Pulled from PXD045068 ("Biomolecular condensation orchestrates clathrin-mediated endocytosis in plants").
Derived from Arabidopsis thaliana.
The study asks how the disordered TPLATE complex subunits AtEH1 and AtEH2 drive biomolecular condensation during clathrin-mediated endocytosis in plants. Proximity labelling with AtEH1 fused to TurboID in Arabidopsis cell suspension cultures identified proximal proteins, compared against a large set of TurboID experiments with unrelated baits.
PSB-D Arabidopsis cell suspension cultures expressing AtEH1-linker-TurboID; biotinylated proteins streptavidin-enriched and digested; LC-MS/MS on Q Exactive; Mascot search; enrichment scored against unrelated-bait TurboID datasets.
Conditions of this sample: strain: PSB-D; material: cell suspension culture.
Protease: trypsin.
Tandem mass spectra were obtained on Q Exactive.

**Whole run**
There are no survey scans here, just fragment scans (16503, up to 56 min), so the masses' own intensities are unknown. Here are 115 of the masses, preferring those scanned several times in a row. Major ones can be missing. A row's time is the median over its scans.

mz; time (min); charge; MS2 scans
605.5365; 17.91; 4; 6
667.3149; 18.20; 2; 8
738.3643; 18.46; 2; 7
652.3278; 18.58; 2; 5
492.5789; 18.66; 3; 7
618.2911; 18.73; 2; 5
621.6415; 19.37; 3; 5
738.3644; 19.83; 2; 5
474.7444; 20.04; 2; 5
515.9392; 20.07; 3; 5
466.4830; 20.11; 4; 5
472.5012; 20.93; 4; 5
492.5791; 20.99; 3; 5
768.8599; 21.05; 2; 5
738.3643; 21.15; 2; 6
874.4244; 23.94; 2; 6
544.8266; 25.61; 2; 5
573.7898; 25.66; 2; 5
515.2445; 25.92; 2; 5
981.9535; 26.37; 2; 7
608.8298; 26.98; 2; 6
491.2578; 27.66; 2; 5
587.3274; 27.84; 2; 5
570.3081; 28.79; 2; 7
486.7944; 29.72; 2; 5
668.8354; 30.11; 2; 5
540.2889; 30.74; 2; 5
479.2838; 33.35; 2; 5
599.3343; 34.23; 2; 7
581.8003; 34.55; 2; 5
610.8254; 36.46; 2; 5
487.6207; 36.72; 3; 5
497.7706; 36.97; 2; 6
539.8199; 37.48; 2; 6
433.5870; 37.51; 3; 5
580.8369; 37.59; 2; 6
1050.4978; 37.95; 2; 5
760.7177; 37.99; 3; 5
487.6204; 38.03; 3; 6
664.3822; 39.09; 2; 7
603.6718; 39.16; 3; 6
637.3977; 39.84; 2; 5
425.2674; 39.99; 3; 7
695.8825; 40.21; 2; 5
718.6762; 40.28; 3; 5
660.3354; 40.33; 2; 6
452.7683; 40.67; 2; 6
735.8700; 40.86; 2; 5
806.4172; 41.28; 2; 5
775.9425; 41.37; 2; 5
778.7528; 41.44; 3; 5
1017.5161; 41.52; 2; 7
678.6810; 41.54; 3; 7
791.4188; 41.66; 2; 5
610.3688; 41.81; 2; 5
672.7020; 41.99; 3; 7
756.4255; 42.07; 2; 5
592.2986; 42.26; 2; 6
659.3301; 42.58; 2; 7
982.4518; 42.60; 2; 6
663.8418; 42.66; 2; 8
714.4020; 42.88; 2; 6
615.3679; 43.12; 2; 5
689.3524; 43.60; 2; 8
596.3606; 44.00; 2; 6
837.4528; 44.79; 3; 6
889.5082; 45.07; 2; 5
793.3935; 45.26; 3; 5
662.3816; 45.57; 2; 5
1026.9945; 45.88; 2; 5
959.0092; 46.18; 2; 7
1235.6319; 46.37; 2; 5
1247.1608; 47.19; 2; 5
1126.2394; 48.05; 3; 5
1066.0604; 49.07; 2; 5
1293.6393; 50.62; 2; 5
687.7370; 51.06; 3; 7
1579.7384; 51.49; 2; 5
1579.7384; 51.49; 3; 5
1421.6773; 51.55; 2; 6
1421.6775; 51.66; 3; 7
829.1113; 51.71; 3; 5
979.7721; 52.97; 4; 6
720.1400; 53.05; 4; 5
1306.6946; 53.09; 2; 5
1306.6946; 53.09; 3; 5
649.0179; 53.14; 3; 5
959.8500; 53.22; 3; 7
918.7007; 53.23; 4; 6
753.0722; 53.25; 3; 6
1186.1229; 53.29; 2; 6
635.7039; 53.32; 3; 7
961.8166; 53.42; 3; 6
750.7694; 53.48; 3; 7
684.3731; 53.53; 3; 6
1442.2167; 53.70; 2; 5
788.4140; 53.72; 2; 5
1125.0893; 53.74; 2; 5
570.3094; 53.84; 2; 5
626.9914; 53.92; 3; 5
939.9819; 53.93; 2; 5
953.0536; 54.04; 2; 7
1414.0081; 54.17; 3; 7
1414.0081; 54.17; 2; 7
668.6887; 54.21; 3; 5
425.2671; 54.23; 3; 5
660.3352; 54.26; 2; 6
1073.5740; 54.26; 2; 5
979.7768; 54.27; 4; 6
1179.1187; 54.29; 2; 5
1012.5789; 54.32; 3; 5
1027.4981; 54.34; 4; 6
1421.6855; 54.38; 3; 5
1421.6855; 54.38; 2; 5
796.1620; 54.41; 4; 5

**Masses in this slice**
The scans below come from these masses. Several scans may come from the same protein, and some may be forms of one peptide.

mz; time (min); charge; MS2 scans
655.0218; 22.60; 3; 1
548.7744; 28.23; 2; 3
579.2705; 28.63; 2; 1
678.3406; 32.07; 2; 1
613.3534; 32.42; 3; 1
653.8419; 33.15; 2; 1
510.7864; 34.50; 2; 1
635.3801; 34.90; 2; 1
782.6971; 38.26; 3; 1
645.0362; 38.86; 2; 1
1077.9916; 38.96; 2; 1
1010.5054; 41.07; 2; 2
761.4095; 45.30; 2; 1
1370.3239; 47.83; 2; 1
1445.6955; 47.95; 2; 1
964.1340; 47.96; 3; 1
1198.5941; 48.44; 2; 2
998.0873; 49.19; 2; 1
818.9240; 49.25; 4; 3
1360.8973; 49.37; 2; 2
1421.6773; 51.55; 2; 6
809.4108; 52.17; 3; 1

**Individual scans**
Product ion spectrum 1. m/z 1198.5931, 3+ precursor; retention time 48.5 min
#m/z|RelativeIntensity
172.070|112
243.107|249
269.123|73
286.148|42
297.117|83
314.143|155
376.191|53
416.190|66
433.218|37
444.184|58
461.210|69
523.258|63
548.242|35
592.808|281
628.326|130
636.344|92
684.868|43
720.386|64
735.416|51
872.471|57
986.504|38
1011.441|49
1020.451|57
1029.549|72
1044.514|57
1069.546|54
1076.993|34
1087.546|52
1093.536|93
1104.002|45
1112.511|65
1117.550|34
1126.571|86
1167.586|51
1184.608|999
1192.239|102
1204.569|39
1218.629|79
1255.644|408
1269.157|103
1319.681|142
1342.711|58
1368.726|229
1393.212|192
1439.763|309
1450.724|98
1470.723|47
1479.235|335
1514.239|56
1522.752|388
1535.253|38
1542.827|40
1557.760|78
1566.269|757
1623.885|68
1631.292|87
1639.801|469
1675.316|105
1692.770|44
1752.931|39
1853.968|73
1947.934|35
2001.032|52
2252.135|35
Call: unassigned
Several fragments fit a peptide of similar m/z: GNAAFSSGDFTTAINHFTEAIALAPTNHVLFSNR [z=3] - 172.07 = b2 | 243.11 = b3 | 314.14 = b4 | 376.19 = y3 | 523.26 = y4 | 636.34 = y5 | 735.42 = y6 | 872.47 = y7 | 1752.93 = y16

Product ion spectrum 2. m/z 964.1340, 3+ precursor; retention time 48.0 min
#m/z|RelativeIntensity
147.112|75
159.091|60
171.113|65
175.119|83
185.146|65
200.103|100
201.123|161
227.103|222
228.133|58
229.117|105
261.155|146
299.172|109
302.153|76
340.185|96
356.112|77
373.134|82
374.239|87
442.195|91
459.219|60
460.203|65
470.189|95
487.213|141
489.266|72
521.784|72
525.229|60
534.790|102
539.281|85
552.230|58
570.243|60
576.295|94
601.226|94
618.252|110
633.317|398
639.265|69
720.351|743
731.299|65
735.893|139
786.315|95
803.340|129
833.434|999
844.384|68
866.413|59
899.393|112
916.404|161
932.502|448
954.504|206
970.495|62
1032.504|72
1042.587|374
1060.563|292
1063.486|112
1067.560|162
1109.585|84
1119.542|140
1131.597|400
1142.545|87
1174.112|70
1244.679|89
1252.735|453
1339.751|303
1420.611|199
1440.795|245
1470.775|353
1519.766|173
Call: GDSNLMGQLFQNDPELAQVISGSDLNK [high]
Assignments: 147.11 = y1 | 261.16 = y2 | 374.24 = y3 | 489.27 = y4 | 576.30 = y5 | 633.32 = y6 | 720.35 = y7 | 833.43 = y8 | 932.50 = y9 | 1060.56 = y10 | 1131.60 = y11 | 1244.68 = y12 | 1470.78 = y14 | 735.89 = y14 2+ | 487.21 = b5 | 618.25 = b6 | 803.34 = b8 | 1063.49 = b10 | 1420.61 = b13 | 470.19 = b5-NH3 | 601.23 = b6-NH3 | 899.39 = b9-NH3 | 459.22 = a5 | 200.10 = int AQ | 201.12 = int IS | 227.10 = int PE | 228.13 = int NL | 229.12 = int DL | 299.17 = int GQL | 302.15 = int LMG | 340.19 = int PEL | 539.28 = int PELAQ

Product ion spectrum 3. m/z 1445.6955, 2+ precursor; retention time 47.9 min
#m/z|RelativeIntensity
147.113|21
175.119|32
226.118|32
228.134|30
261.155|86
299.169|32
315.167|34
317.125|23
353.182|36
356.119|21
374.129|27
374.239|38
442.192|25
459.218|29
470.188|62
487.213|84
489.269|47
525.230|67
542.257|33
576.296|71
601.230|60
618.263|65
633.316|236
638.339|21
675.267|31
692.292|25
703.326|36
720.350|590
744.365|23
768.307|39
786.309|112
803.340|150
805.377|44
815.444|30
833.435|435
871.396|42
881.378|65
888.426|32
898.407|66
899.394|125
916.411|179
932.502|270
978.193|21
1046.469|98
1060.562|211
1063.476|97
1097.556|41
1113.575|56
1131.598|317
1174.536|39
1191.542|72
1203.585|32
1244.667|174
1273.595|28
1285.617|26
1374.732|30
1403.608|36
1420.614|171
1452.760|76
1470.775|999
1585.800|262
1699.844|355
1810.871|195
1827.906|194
Same neutral mass as scan 2, in a different charge state and at about the same time. Recurring here: scan 2's y6, y7, y8, y9, y10, y11, y12 and y14.
Call: GDSNLMGQLFQNDPELAQVISGSDLNK [high]
Assignments: 147.11 = y1 | 261.16 = y2 | 374.24 = y3 | 489.27 = y4 | 576.30 = y5 | 633.32 = y6 | 720.35 = y7 | 833.44 = y8 | 932.50 = y9 | 1060.56 = y10 | 1131.60 = y11 | 1244.67 = y12 | 1470.78 = y14 | 1585.80 = y15 | 1699.84 = y16 | 1827.91 = y17 | 374.13 = b4 | 487.21 = b5 | 675.27 = b7 | 803.34 = b8 | 916.41 = b9 | 1063.48 = b10 | 1191.54 = b11 | 1420.61 = b13 | 703.33 = y7-NH3 | 1113.58 = y11-H2O | 1452.76 = y14-H2O | 1810.87 = y17-NH3 | 356.12 = b4-H2O | 470.19 = b5-NH3 | 601.23 = b6-NH3 | 786.31 = b8-NH3 | 898.41 = b9-H2O | 899.39 = b9-NH3 | 1046.47 = b10-NH3 | 459.22 = a5 | 888.43 = a9 | 228.13 = int NL | 299.17 = int GQL | 315.17 = int SNL | 317.13 = int MGQ

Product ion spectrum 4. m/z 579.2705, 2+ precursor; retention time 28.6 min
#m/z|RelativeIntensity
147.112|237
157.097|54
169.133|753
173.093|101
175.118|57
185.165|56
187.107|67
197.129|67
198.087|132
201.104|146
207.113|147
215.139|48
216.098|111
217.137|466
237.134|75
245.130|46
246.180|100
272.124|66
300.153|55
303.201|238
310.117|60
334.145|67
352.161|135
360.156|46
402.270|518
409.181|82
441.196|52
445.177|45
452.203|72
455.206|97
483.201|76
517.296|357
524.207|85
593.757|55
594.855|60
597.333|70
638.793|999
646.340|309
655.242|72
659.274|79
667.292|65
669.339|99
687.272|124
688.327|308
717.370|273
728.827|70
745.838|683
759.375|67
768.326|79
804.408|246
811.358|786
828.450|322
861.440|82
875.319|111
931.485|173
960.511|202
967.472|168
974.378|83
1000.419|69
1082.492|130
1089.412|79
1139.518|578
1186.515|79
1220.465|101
Call: no reliable match
Several fragments fit a peptide of similar m/z: LMDVHGDYSAEDVGVK [z=3] - 147.11 = y1 | 245.13 = b2 | 246.18 = y2 | 303.20 = y3 | 360.16 = b3 | 402.27 = y4 | 517.30 = y5 | 646.34 = y6 | 804.41 = y8 | 967.47 = y9 | 1139.52 = y11

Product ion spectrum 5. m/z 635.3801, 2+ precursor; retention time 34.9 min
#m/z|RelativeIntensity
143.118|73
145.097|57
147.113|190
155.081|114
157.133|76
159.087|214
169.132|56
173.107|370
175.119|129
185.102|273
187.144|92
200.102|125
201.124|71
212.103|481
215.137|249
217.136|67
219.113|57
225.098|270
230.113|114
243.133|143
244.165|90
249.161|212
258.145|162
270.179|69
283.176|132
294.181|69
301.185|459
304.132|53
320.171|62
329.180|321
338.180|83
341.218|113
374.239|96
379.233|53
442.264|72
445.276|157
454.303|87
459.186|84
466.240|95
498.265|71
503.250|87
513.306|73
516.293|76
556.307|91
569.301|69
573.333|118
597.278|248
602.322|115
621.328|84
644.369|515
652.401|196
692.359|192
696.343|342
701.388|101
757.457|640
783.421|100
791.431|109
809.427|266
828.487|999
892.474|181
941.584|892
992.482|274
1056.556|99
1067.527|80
Call: ATGVIALAQANLK [high]
Assignments: 147.11 = y1 | 374.24 = y3 | 445.28 = y4 | 573.33 = y5 | 644.37 = y6 | 757.46 = y7 | 379.23 = y7 2+ | 828.49 = y8 | 941.58 = y9 | 230.11 = b3 | 329.18 = b4 | 442.26 = b5 | 513.31 = b6 | 556.31 = y5-NH3 | 155.08 = b2-H2O | 212.10 = b3-H2O | 145.10 = a2 | 301.19 = a4 | 200.10 = int AQ | 258.15 = int TGV | 270.18 = int GVI | 341.22 = int GVIA
Further peaks fit a co-eluting peptide: DPYTVAMTLEK [z=2] - 621.33 = y5 | 692.36 = y6 | 791.43 = y7 | 892.47 = y8

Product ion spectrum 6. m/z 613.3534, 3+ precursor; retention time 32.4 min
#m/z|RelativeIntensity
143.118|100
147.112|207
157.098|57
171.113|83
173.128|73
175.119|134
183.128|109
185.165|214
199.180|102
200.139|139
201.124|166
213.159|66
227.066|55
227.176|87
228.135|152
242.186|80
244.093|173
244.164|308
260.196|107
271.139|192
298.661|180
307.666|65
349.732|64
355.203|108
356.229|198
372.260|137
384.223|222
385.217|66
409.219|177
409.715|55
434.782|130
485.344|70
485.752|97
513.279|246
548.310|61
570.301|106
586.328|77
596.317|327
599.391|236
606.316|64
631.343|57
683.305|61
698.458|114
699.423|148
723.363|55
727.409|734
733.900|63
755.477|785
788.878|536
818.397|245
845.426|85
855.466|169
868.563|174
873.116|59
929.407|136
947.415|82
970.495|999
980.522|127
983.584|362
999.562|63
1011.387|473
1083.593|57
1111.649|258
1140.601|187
Call: RVEQTLQDLGVNLKPK [high]
Assignments: 147.11 = y1 | 244.16 = y2 | 372.26 = y3 | 485.34 = y4 | 599.39 = y5 | 698.46 = y6 | 349.73 = y6 2+ | 755.48 = y7 | 868.56 = y8 | 434.78 = y8 2+ | 983.58 = y9 | 1111.65 = y10 | 385.22 = b3 | 513.28 = b4 | 307.67 = b5 2+ | 727.41 = b6 | 855.47 = b7 | 970.50 = b8 | 485.75 = b8 2+ | 1083.59 = b9 | 1140.60 = b10 | 733.90 = b13 2+ | 596.32 = b5-H2O | 298.66 = b5-H2O 2+ | 355.20 = b6-H2O 2+ | 143.12 = int LG-CO | 157.10 = int GV | 171.11 = int LG | 200.14 = int NL-CO | 228.14 = int NL | 242.19 = int LK | 244.09 = int QD | 271.14 = int GVN | 356.23 = int NLK | 384.22 = int LGVN

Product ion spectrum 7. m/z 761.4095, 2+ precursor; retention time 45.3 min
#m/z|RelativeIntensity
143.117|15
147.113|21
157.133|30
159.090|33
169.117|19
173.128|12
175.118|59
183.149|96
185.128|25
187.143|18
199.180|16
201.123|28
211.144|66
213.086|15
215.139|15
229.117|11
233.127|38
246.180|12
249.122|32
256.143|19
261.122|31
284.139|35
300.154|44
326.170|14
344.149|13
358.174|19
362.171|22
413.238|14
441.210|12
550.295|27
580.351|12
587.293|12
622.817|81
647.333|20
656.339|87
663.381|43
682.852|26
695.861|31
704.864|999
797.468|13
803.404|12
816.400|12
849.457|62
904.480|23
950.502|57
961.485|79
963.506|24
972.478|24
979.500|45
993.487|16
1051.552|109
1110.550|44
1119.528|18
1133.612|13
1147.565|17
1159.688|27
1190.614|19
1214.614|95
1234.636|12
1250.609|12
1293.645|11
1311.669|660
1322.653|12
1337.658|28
Call: IPPYTTWIFLDR [high]
Assignments: 175.12 = y1 | 550.30 = y4 | 663.38 = y5 | 849.46 = y6 | 950.50 = y7 | 1051.55 = y8 | 1214.61 = y9 | 1311.67 = y10 | 656.34 = y10 2+ | 704.86 = y11 2+ | 211.14 = b2 | 1293.65 = y10-H2O | 647.33 = y10-H2O 2+ | 695.86 = y11-H2O 2+ | 183.15 = a2 | 201.12 = int LD-CO | 229.12 = int LD | 233.13 = int PY-CO | 261.12 = int PY | 358.17 = int PPY | 362.17 = int PYT | 159.09 = immonium W

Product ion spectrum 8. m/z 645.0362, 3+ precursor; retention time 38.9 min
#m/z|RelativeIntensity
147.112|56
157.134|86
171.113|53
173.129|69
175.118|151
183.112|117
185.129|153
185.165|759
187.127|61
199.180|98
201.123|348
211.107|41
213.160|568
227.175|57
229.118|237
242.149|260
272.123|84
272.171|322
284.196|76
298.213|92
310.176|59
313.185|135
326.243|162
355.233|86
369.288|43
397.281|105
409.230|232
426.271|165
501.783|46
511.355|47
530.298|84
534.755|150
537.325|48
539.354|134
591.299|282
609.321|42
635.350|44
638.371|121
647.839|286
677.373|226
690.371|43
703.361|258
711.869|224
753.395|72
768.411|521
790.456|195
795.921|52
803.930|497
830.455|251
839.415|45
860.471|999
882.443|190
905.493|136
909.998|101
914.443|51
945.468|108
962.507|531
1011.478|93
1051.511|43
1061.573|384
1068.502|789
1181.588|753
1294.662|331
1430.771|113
Call: none found
Several fragments fit a peptide of similar m/z: IVLALQILGEEDTKHPR [z=3] - 175.12 = y1 | 213.16 = b2 | 272.17 = y2 | 326.24 = b3 | 397.28 = b4 | 409.23 = y3 | 537.33 = y4 | 638.37 = y5 | 753.40 = y6 | 882.44 = y7 | 1068.50 = y9 | 1181.59 = y10

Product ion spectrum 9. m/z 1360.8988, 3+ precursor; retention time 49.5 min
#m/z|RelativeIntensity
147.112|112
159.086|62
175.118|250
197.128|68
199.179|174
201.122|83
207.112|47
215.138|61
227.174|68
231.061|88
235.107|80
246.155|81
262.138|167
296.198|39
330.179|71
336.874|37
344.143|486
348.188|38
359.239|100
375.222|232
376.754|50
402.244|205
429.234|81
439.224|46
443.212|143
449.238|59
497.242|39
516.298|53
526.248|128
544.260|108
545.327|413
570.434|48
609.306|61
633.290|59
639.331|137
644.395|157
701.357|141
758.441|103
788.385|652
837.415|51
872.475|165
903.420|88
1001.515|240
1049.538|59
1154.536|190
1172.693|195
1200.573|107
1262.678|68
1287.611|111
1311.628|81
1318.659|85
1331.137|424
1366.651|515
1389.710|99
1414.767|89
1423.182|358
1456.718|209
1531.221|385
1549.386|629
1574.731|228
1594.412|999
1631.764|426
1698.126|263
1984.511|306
Call: no reliable match

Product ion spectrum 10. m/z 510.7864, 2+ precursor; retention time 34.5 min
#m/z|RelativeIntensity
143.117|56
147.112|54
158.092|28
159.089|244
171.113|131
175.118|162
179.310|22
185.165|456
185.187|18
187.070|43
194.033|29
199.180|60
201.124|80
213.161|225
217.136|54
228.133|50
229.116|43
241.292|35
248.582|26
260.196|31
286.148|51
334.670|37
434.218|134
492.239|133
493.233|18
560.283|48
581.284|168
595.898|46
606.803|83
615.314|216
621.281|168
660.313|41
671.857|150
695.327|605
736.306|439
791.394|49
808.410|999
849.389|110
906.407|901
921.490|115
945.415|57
Call: VLLNFMQR [high]
Assignments: 175.12 = y1 | 434.22 = y3 | 581.28 = y4 | 695.33 = y5 | 808.41 = y6 | 921.49 = y7 | 213.16 = b2 | 158.09 = y1-NH3 | 286.15 = y2-NH3 | 185.17 = a2 | 228.13 = int LN
Further peaks fit a co-eluting peptide: IGIDEWMR [z=2] - 171.11 = b2 | 492.24 = y3 | 621.28 = y4 | 736.31 = y5 | 849.39 = y6 | 906.41 = y7

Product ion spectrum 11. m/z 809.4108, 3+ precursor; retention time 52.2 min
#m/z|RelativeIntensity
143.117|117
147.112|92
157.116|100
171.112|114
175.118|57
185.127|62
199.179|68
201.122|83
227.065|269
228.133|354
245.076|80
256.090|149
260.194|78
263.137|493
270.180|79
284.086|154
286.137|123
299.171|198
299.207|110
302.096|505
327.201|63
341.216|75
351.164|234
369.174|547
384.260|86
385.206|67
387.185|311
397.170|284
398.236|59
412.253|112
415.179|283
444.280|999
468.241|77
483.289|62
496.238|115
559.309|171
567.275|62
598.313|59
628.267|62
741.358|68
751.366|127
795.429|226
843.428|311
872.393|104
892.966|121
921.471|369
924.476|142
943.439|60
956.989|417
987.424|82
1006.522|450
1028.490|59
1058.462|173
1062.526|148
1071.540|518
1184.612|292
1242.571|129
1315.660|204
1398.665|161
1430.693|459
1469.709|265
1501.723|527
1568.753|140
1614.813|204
Call: EDGIVAGVALADMIFEHVDPSLK [high]
Assignments: 147.11 = y1 | 260.19 = y2 | 444.28 = y4 | 559.31 = y5 | 795.43 = y7 | 924.48 = y8 | 1071.54 = y9 | 1184.61 = y10 | 1315.66 = y11 | 1430.69 = y12 | 1501.72 = y13 | 751.37 = y13 2+ | 1614.81 = y14 | 843.43 = y15 2+ | 892.97 = y16 2+ | 921.47 = y17 2+ | 956.99 = y18 2+ | 1006.52 = y19 2+ | 245.08 = b2 | 302.10 = b3 | 415.18 = b4 | 227.07 = b2-H2O | 284.09 = b3-H2O | 397.17 = b4-H2O | 496.24 = b5-H2O | 567.28 = b6-H2O | 387.19 = a4 | 143.12 = int GI-CO | 171.11 = int GI | 185.13 = int AL | 201.12 = int SL | 228.13 = int VAG | 270.18 = int GIV | 286.14 = int DGI | 299.17 = int AGVA | 327.20 = int VAGV | 341.22 = int GIVA | 385.21 = int DGIV

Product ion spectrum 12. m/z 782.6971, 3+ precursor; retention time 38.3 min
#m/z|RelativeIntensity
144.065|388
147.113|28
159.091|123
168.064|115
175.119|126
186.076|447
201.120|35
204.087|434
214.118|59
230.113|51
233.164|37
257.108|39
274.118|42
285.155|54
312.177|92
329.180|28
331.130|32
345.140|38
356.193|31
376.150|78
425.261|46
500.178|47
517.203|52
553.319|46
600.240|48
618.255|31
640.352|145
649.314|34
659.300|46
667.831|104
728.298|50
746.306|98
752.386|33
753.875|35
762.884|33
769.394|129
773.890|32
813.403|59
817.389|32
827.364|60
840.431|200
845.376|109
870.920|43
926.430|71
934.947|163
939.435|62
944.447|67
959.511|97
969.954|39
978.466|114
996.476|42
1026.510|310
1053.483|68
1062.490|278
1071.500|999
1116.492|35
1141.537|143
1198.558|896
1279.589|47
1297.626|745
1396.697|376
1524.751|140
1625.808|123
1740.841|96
Call: unidentified

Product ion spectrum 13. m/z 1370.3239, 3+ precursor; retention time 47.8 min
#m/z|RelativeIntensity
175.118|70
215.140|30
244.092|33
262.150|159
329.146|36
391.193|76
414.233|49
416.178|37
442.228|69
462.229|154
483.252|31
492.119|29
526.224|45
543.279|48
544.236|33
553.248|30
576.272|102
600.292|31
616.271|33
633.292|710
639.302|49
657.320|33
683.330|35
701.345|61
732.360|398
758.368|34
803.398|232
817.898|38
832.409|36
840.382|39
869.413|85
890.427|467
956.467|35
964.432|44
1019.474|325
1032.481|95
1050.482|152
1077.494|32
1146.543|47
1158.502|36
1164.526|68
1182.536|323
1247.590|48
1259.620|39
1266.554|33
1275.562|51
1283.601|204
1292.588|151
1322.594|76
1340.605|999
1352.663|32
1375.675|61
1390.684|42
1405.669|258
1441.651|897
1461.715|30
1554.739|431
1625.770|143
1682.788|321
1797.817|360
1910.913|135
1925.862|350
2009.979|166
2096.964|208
Call: unidentified

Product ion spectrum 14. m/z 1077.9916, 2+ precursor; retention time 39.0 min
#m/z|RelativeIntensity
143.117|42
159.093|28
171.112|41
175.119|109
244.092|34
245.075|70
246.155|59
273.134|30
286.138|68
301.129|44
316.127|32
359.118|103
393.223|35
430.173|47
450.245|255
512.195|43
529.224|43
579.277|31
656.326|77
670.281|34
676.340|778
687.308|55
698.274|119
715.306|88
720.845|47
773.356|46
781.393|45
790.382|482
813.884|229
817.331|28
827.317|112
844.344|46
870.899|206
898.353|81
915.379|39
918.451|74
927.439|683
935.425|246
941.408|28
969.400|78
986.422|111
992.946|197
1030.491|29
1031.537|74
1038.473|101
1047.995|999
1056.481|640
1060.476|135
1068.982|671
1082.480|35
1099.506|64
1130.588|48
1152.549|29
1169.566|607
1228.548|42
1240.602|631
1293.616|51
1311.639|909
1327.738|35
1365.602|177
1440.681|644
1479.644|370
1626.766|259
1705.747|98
Call: GIDENWEAALEHNPEGFAR [high]
Assignments: 175.12 = y1 | 246.16 = y2 | 393.22 = y3 | 450.25 = y4 | 676.34 = y6 | 790.38 = y7 | 927.44 = y8 | 1056.48 = y9 | 1169.57 = y10 | 1240.60 = y11 | 1311.64 = y12 | 656.33 = y12 2+ | 1440.68 = y13 | 720.85 = y13 2+ | 1626.77 = y14 | 813.88 = y14 2+ | 870.90 = y15 2+ | 935.43 = y16 2+ | 992.95 = y17 2+ | 171.11 = b2 | 286.14 = b3 | 529.22 = b5 | 715.31 = b6 | 844.34 = b7 | 915.38 = b8 | 986.42 = b9 | 1099.51 = b10 | 1228.55 = b11 | 1365.60 = b12 | 1479.64 = b13 | 1705.75 = b15 | 773.36 = y7-NH3 | 1038.47 = y9-H2O | 1152.55 = y10-NH3 | 512.20 = b5-NH3 | 698.27 = b6-NH3 | 827.32 = b7-NH3 | 898.35 = b8-NH3 | 969.40 = b9-NH3 | 1082.48 = b10-NH3 | 143.12 = a2 | 687.31 = a6 | 1068.98 = precursor-H2O 2+ | 244.09 = int EN | 245.08 = int DE | 273.13 = int NW-CO | 301.13 = int NW | 316.13 = int WE | 359.12 = int DEN | 430.17 = int ENW | 159.09 = immonium W

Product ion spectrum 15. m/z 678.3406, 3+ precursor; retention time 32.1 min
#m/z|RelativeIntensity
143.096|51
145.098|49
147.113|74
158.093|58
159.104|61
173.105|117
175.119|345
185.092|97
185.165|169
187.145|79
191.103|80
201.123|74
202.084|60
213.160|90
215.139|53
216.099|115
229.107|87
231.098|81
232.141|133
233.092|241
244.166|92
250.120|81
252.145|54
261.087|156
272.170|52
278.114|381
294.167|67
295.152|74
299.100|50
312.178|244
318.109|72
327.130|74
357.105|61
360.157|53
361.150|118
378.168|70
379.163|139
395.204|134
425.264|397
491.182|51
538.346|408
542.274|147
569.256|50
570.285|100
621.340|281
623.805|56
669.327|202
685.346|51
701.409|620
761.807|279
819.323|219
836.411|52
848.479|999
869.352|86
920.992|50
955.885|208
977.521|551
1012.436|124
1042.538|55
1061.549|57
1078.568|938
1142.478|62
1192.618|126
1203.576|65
Call: unassigned
Several fragments fit a peptide of similar m/z: YNTEFYILHR [z=2] - 175.12 = y1 | 278.11 = b2 | 312.18 = y2 | 379.16 = b3 | 425.26 = y3 | 538.35 = y4 | 701.41 = y5 | 848.48 = y6 | 977.52 = y7 | 1078.57 = y8 | 1192.62 = y9

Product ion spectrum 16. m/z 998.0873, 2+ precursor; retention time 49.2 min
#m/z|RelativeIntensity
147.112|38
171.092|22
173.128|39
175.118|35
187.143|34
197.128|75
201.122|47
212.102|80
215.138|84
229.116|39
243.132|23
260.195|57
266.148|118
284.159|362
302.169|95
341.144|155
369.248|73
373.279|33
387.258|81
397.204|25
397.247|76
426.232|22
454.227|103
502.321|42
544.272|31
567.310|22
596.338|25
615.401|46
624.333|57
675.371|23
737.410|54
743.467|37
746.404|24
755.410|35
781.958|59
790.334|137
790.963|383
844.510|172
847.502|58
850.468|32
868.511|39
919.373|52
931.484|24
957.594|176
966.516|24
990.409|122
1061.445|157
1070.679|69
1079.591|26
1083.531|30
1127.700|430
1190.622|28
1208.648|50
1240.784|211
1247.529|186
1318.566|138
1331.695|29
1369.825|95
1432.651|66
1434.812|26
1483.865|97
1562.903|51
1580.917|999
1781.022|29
Call: LTSLPNELGLLTQLEILK [high]
Assignments: 147.11 = y1 | 260.20 = y2 | 373.28 = y3 | 502.32 = y4 | 615.40 = y5 | 743.47 = y6 | 844.51 = y7 | 957.59 = y8 | 1070.68 = y9 | 1127.70 = y10 | 1240.78 = y11 | 1369.83 = y12 | 1483.87 = y13 | 1580.92 = y14 | 790.96 = y14 2+ | 847.50 = y15 2+ | 1781.02 = y16 | 215.14 = b2 | 302.17 = b3 | 1562.90 = y14-H2O | 781.96 = y14-H2O 2+ | 197.13 = b2-H2O | 284.16 = b3-H2O | 397.25 = b4-H2O | 850.47 = b8-H2O | 187.14 = a2 | 173.13 = int SL-CO | 201.12 = int SL | 212.10 = int PN | 243.13 = int EL | 341.14 = int PNE | 454.23 = int LPNE | 624.33 = int PNELGL

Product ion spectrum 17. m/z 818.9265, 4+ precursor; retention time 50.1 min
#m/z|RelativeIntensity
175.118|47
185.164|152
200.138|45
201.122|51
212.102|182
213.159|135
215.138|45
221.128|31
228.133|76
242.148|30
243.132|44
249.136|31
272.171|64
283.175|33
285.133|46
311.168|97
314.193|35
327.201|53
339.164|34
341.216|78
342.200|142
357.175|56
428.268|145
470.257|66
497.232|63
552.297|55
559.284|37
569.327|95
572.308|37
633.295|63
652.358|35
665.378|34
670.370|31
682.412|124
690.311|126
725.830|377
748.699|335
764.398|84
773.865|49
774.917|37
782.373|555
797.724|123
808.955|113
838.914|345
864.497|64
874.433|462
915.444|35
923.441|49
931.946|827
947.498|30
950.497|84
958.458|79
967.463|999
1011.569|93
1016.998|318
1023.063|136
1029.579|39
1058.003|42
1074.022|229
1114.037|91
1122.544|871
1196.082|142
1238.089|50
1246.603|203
Call: VLEINLVTFPNVADAILANGMFSHYDRPR [high]
Assignments: 175.12 = y1 | 272.17 = y2 | 428.27 = y3 | 633.30 = y10 2+ | 690.31 = y11 2+ | 725.83 = y12 2+ | 782.37 = y13 2+ | 838.91 = y14 2+ | 874.43 = y15 2+ | 931.95 = y16 2+ | 967.46 = y17 2+ | 1017.00 = y18 2+ | 1074.02 = y19 2+ | 1122.54 = y20 2+ | 748.70 = y20 3+ | 1196.08 = y21 2+ | 797.72 = y21 3+ | 1246.60 = y22 2+ | 213.16 = b2 | 342.20 = b3 | 569.33 = b5 | 682.41 = b6 | 773.87 = y13-NH3 2+ | 923.44 = y16-NH3 2+ | 958.46 = y17-H2O 2+ | 1114.04 = y20-NH3 2+ | 1238.09 = y22-NH3 2+ | 552.30 = b5-NH3 | 665.38 = b6-NH3 | 185.16 = a2 | 200.14 = int IN-CO | 201.12 = int VT | 212.10 = int PN | 215.14 = int LE-CO | 228.13 = int IN | 243.13 = int LE | 311.17 = int PNV | 327.20 = int NLV | 339.16 = int EIN-H2O | 341.22 = int INL | 357.18 = int EIN | 470.26 = int LEIN | 497.23 = int PNVAD

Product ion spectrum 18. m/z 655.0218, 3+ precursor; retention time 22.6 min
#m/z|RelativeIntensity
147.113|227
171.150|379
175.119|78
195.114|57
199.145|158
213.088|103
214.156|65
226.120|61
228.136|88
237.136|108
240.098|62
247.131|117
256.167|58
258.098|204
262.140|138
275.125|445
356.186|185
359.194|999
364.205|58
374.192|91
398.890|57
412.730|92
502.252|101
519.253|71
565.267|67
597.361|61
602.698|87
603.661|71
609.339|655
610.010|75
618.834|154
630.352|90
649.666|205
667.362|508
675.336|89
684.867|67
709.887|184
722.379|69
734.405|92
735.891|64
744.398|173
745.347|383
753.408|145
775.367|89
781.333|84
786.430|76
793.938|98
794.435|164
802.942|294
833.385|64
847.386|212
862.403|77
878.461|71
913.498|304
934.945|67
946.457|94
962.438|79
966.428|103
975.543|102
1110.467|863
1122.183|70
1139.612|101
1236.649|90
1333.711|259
Call: HHVQKPPPQQQLSVPDK [high]
Assignments: 147.11 = y1 | 262.14 = y2 | 359.19 = y3 | 786.43 = y7 | 1139.61 = y10 | 1236.65 = y11 | 618.83 = y11 2+ | 1333.71 = y12 | 667.36 = y12 2+ | 913.50 = y16 2+ | 609.34 = y16 3+ | 275.13 = b2 | 374.19 = b3 | 502.25 = b4 | 630.35 = b5 | 364.21 = b6 2+ | 412.73 = b7 2+ | 709.89 = b12 2+ | 753.41 = b13 2+ | 802.94 = b14 2+ | 356.19 = b3-H2O | 744.40 = b13-H2O 2+ | 793.94 = b14-H2O 2+ | 794.44 = b14-NH3 2+ | 247.13 = a2 | 195.11 = int PP | 213.09 = int PD | 226.12 = int PQ | 228.14 = int VQ | 237.14 = int HV

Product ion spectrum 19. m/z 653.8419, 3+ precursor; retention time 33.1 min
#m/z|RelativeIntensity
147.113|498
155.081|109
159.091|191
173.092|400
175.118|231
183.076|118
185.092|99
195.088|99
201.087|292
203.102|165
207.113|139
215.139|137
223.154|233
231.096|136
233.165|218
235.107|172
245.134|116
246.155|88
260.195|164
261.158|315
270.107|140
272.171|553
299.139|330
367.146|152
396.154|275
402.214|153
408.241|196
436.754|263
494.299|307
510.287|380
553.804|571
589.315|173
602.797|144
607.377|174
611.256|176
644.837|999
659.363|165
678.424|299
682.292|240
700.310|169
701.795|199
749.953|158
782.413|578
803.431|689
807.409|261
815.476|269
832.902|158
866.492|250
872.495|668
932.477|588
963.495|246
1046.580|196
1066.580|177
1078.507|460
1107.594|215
Call: unassigned

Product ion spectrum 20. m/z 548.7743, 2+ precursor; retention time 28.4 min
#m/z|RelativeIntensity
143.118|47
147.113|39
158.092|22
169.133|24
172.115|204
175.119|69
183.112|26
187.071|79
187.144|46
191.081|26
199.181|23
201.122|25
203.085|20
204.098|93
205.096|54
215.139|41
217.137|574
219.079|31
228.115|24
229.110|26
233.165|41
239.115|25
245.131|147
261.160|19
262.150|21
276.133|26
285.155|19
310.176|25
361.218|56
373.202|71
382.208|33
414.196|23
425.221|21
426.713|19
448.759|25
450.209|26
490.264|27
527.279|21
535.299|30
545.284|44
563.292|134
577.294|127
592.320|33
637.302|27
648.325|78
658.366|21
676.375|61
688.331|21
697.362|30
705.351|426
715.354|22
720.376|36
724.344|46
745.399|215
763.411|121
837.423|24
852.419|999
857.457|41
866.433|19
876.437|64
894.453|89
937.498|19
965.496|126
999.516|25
Call: none found

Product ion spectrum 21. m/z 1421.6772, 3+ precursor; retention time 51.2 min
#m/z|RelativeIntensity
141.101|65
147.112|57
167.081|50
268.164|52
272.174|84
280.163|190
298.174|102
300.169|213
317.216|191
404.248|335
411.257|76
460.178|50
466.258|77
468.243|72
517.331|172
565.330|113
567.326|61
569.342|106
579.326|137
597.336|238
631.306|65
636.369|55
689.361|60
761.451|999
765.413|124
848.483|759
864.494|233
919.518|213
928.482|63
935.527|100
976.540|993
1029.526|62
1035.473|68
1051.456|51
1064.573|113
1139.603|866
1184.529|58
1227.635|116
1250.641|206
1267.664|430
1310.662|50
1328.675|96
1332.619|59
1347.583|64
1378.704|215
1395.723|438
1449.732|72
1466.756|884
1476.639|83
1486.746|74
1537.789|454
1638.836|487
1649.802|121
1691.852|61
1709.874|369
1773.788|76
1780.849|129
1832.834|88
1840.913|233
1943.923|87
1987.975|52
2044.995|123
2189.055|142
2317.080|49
Call: no reliable match

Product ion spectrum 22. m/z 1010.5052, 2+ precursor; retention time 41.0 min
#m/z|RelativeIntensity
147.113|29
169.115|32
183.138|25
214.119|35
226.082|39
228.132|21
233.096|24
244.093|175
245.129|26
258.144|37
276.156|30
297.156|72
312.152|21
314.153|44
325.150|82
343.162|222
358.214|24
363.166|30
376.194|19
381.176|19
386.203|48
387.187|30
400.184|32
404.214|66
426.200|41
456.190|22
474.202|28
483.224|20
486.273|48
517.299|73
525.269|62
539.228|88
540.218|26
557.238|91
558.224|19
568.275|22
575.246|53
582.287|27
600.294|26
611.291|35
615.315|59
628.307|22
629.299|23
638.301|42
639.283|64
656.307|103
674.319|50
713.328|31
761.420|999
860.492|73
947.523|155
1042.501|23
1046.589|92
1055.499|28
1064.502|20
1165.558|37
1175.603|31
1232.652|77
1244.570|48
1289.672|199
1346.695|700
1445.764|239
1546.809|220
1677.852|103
Call: ENVMTVGGGEVSVPFLQEK [high]
Assignments: 147.11 = y1 | 276.16 = y2 | 404.21 = y3 | 517.30 = y4 | 761.42 = y6 | 860.49 = y7 | 947.52 = y8 | 1046.59 = y9 | 1232.65 = y11 | 1289.67 = y12 | 1346.70 = y13 | 1445.76 = y14 | 1546.81 = y15 | 1677.85 = y16 | 244.09 = b2 | 343.16 = b3 | 474.20 = b4 | 575.25 = b5 | 674.32 = b6 | 258.14 = y2-H2O | 386.20 = y3-H2O | 387.19 = y3-NH3 | 226.08 = b2-H2O | 325.15 = b3-H2O | 456.19 = b4-H2O | 557.24 = b5-H2O | 558.22 = b5-NH3 | 656.31 = b6-H2O | 713.33 = b7-H2O | 214.12 = int NV | 233.10 = int MT | 245.13 = int PF | 358.21 = int PFL | 486.27 = int PFLQ | 615.32 = int PFLQE

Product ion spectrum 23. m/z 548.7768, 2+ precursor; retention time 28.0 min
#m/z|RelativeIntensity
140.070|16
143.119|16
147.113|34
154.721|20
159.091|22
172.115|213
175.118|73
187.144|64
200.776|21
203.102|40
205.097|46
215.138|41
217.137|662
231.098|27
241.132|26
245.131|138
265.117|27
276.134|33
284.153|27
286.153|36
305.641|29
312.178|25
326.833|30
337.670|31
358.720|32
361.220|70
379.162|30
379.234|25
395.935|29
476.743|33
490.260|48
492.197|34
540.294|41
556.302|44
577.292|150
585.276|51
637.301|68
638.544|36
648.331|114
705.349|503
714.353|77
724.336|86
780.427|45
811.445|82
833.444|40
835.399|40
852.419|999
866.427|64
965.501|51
Call: MLFEAFPNK [low]
Assignments: 147.11 = y1 | 705.35 = y6 | 852.42 = y7 | 965.50 = y8 | 245.13 = b2 | 835.40 = y7-NH3 | 217.14 = a2

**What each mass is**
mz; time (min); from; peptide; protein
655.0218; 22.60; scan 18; HHVQKPPPQQQLSVPDK; TIC
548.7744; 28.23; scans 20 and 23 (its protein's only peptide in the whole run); MLFEAFPNK (only a guess); MMI9.17, if the peptide is right (rests on one peptide)
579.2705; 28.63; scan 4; unknown; -
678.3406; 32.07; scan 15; unknown; -
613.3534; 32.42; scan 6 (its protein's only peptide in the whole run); RVEQTLQDLGVNLKPK; SWC4 (rests on one peptide)
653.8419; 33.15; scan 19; unknown; -
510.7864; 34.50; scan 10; VLLNFMQR; QPT
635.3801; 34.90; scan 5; ATGVIALAQANLK; At2g30105
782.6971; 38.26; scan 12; unknown; -
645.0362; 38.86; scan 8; unknown; -
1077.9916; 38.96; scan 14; GIDENWEAALEHNPEGFAR; DDI1
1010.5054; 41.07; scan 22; ENVMTVGGGEVSVPFLQEK; DDI1
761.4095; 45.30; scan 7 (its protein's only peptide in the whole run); IPPYTTWIFLDR; EZA1 (rests on one peptide)
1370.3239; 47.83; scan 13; unknown; -
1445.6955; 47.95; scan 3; GDSNLMGQLFQNDPELAQVISGSDLNK; DDI1
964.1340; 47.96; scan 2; GDSNLMGQLFQNDPELAQVISGSDLNK; DDI1
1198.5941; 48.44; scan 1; unknown; -
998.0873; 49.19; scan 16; LTSLPNELGLLTQLEILK; At2g30105
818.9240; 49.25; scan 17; VLEINLVTFPNVADAILANGMFSHYDRPR; CHC1
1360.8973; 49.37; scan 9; unknown; -
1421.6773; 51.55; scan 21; unknown; -
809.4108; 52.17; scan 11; EDGIVAGVALADMIFEHVDPSLK; QPT

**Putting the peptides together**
- Scans 2, 3, 14 and 22: 3 peptides of Protein DNA-DAMAGE INDUCIBLE 1 (DDI1, Q1EBV4). These scans cover residues 107-133, 180-198 and 304-322 of its 414 residues.
- Scans 5 and 16: 2 peptides of LRR repeats and ubiquitin-like domain-containing protein At2g30105 (At2g30105, P0C895). These scans cover residues 130-142 and 237-254 of its 374 residues.
- Scans 10 and 11: 2 peptides of Nicotinate-nucleotide pyrophosphorylase [carboxylating], chloroplastic (QPT, Q9ZU32). These scans cover residues 85-107 and 140-147 of its 348 residues.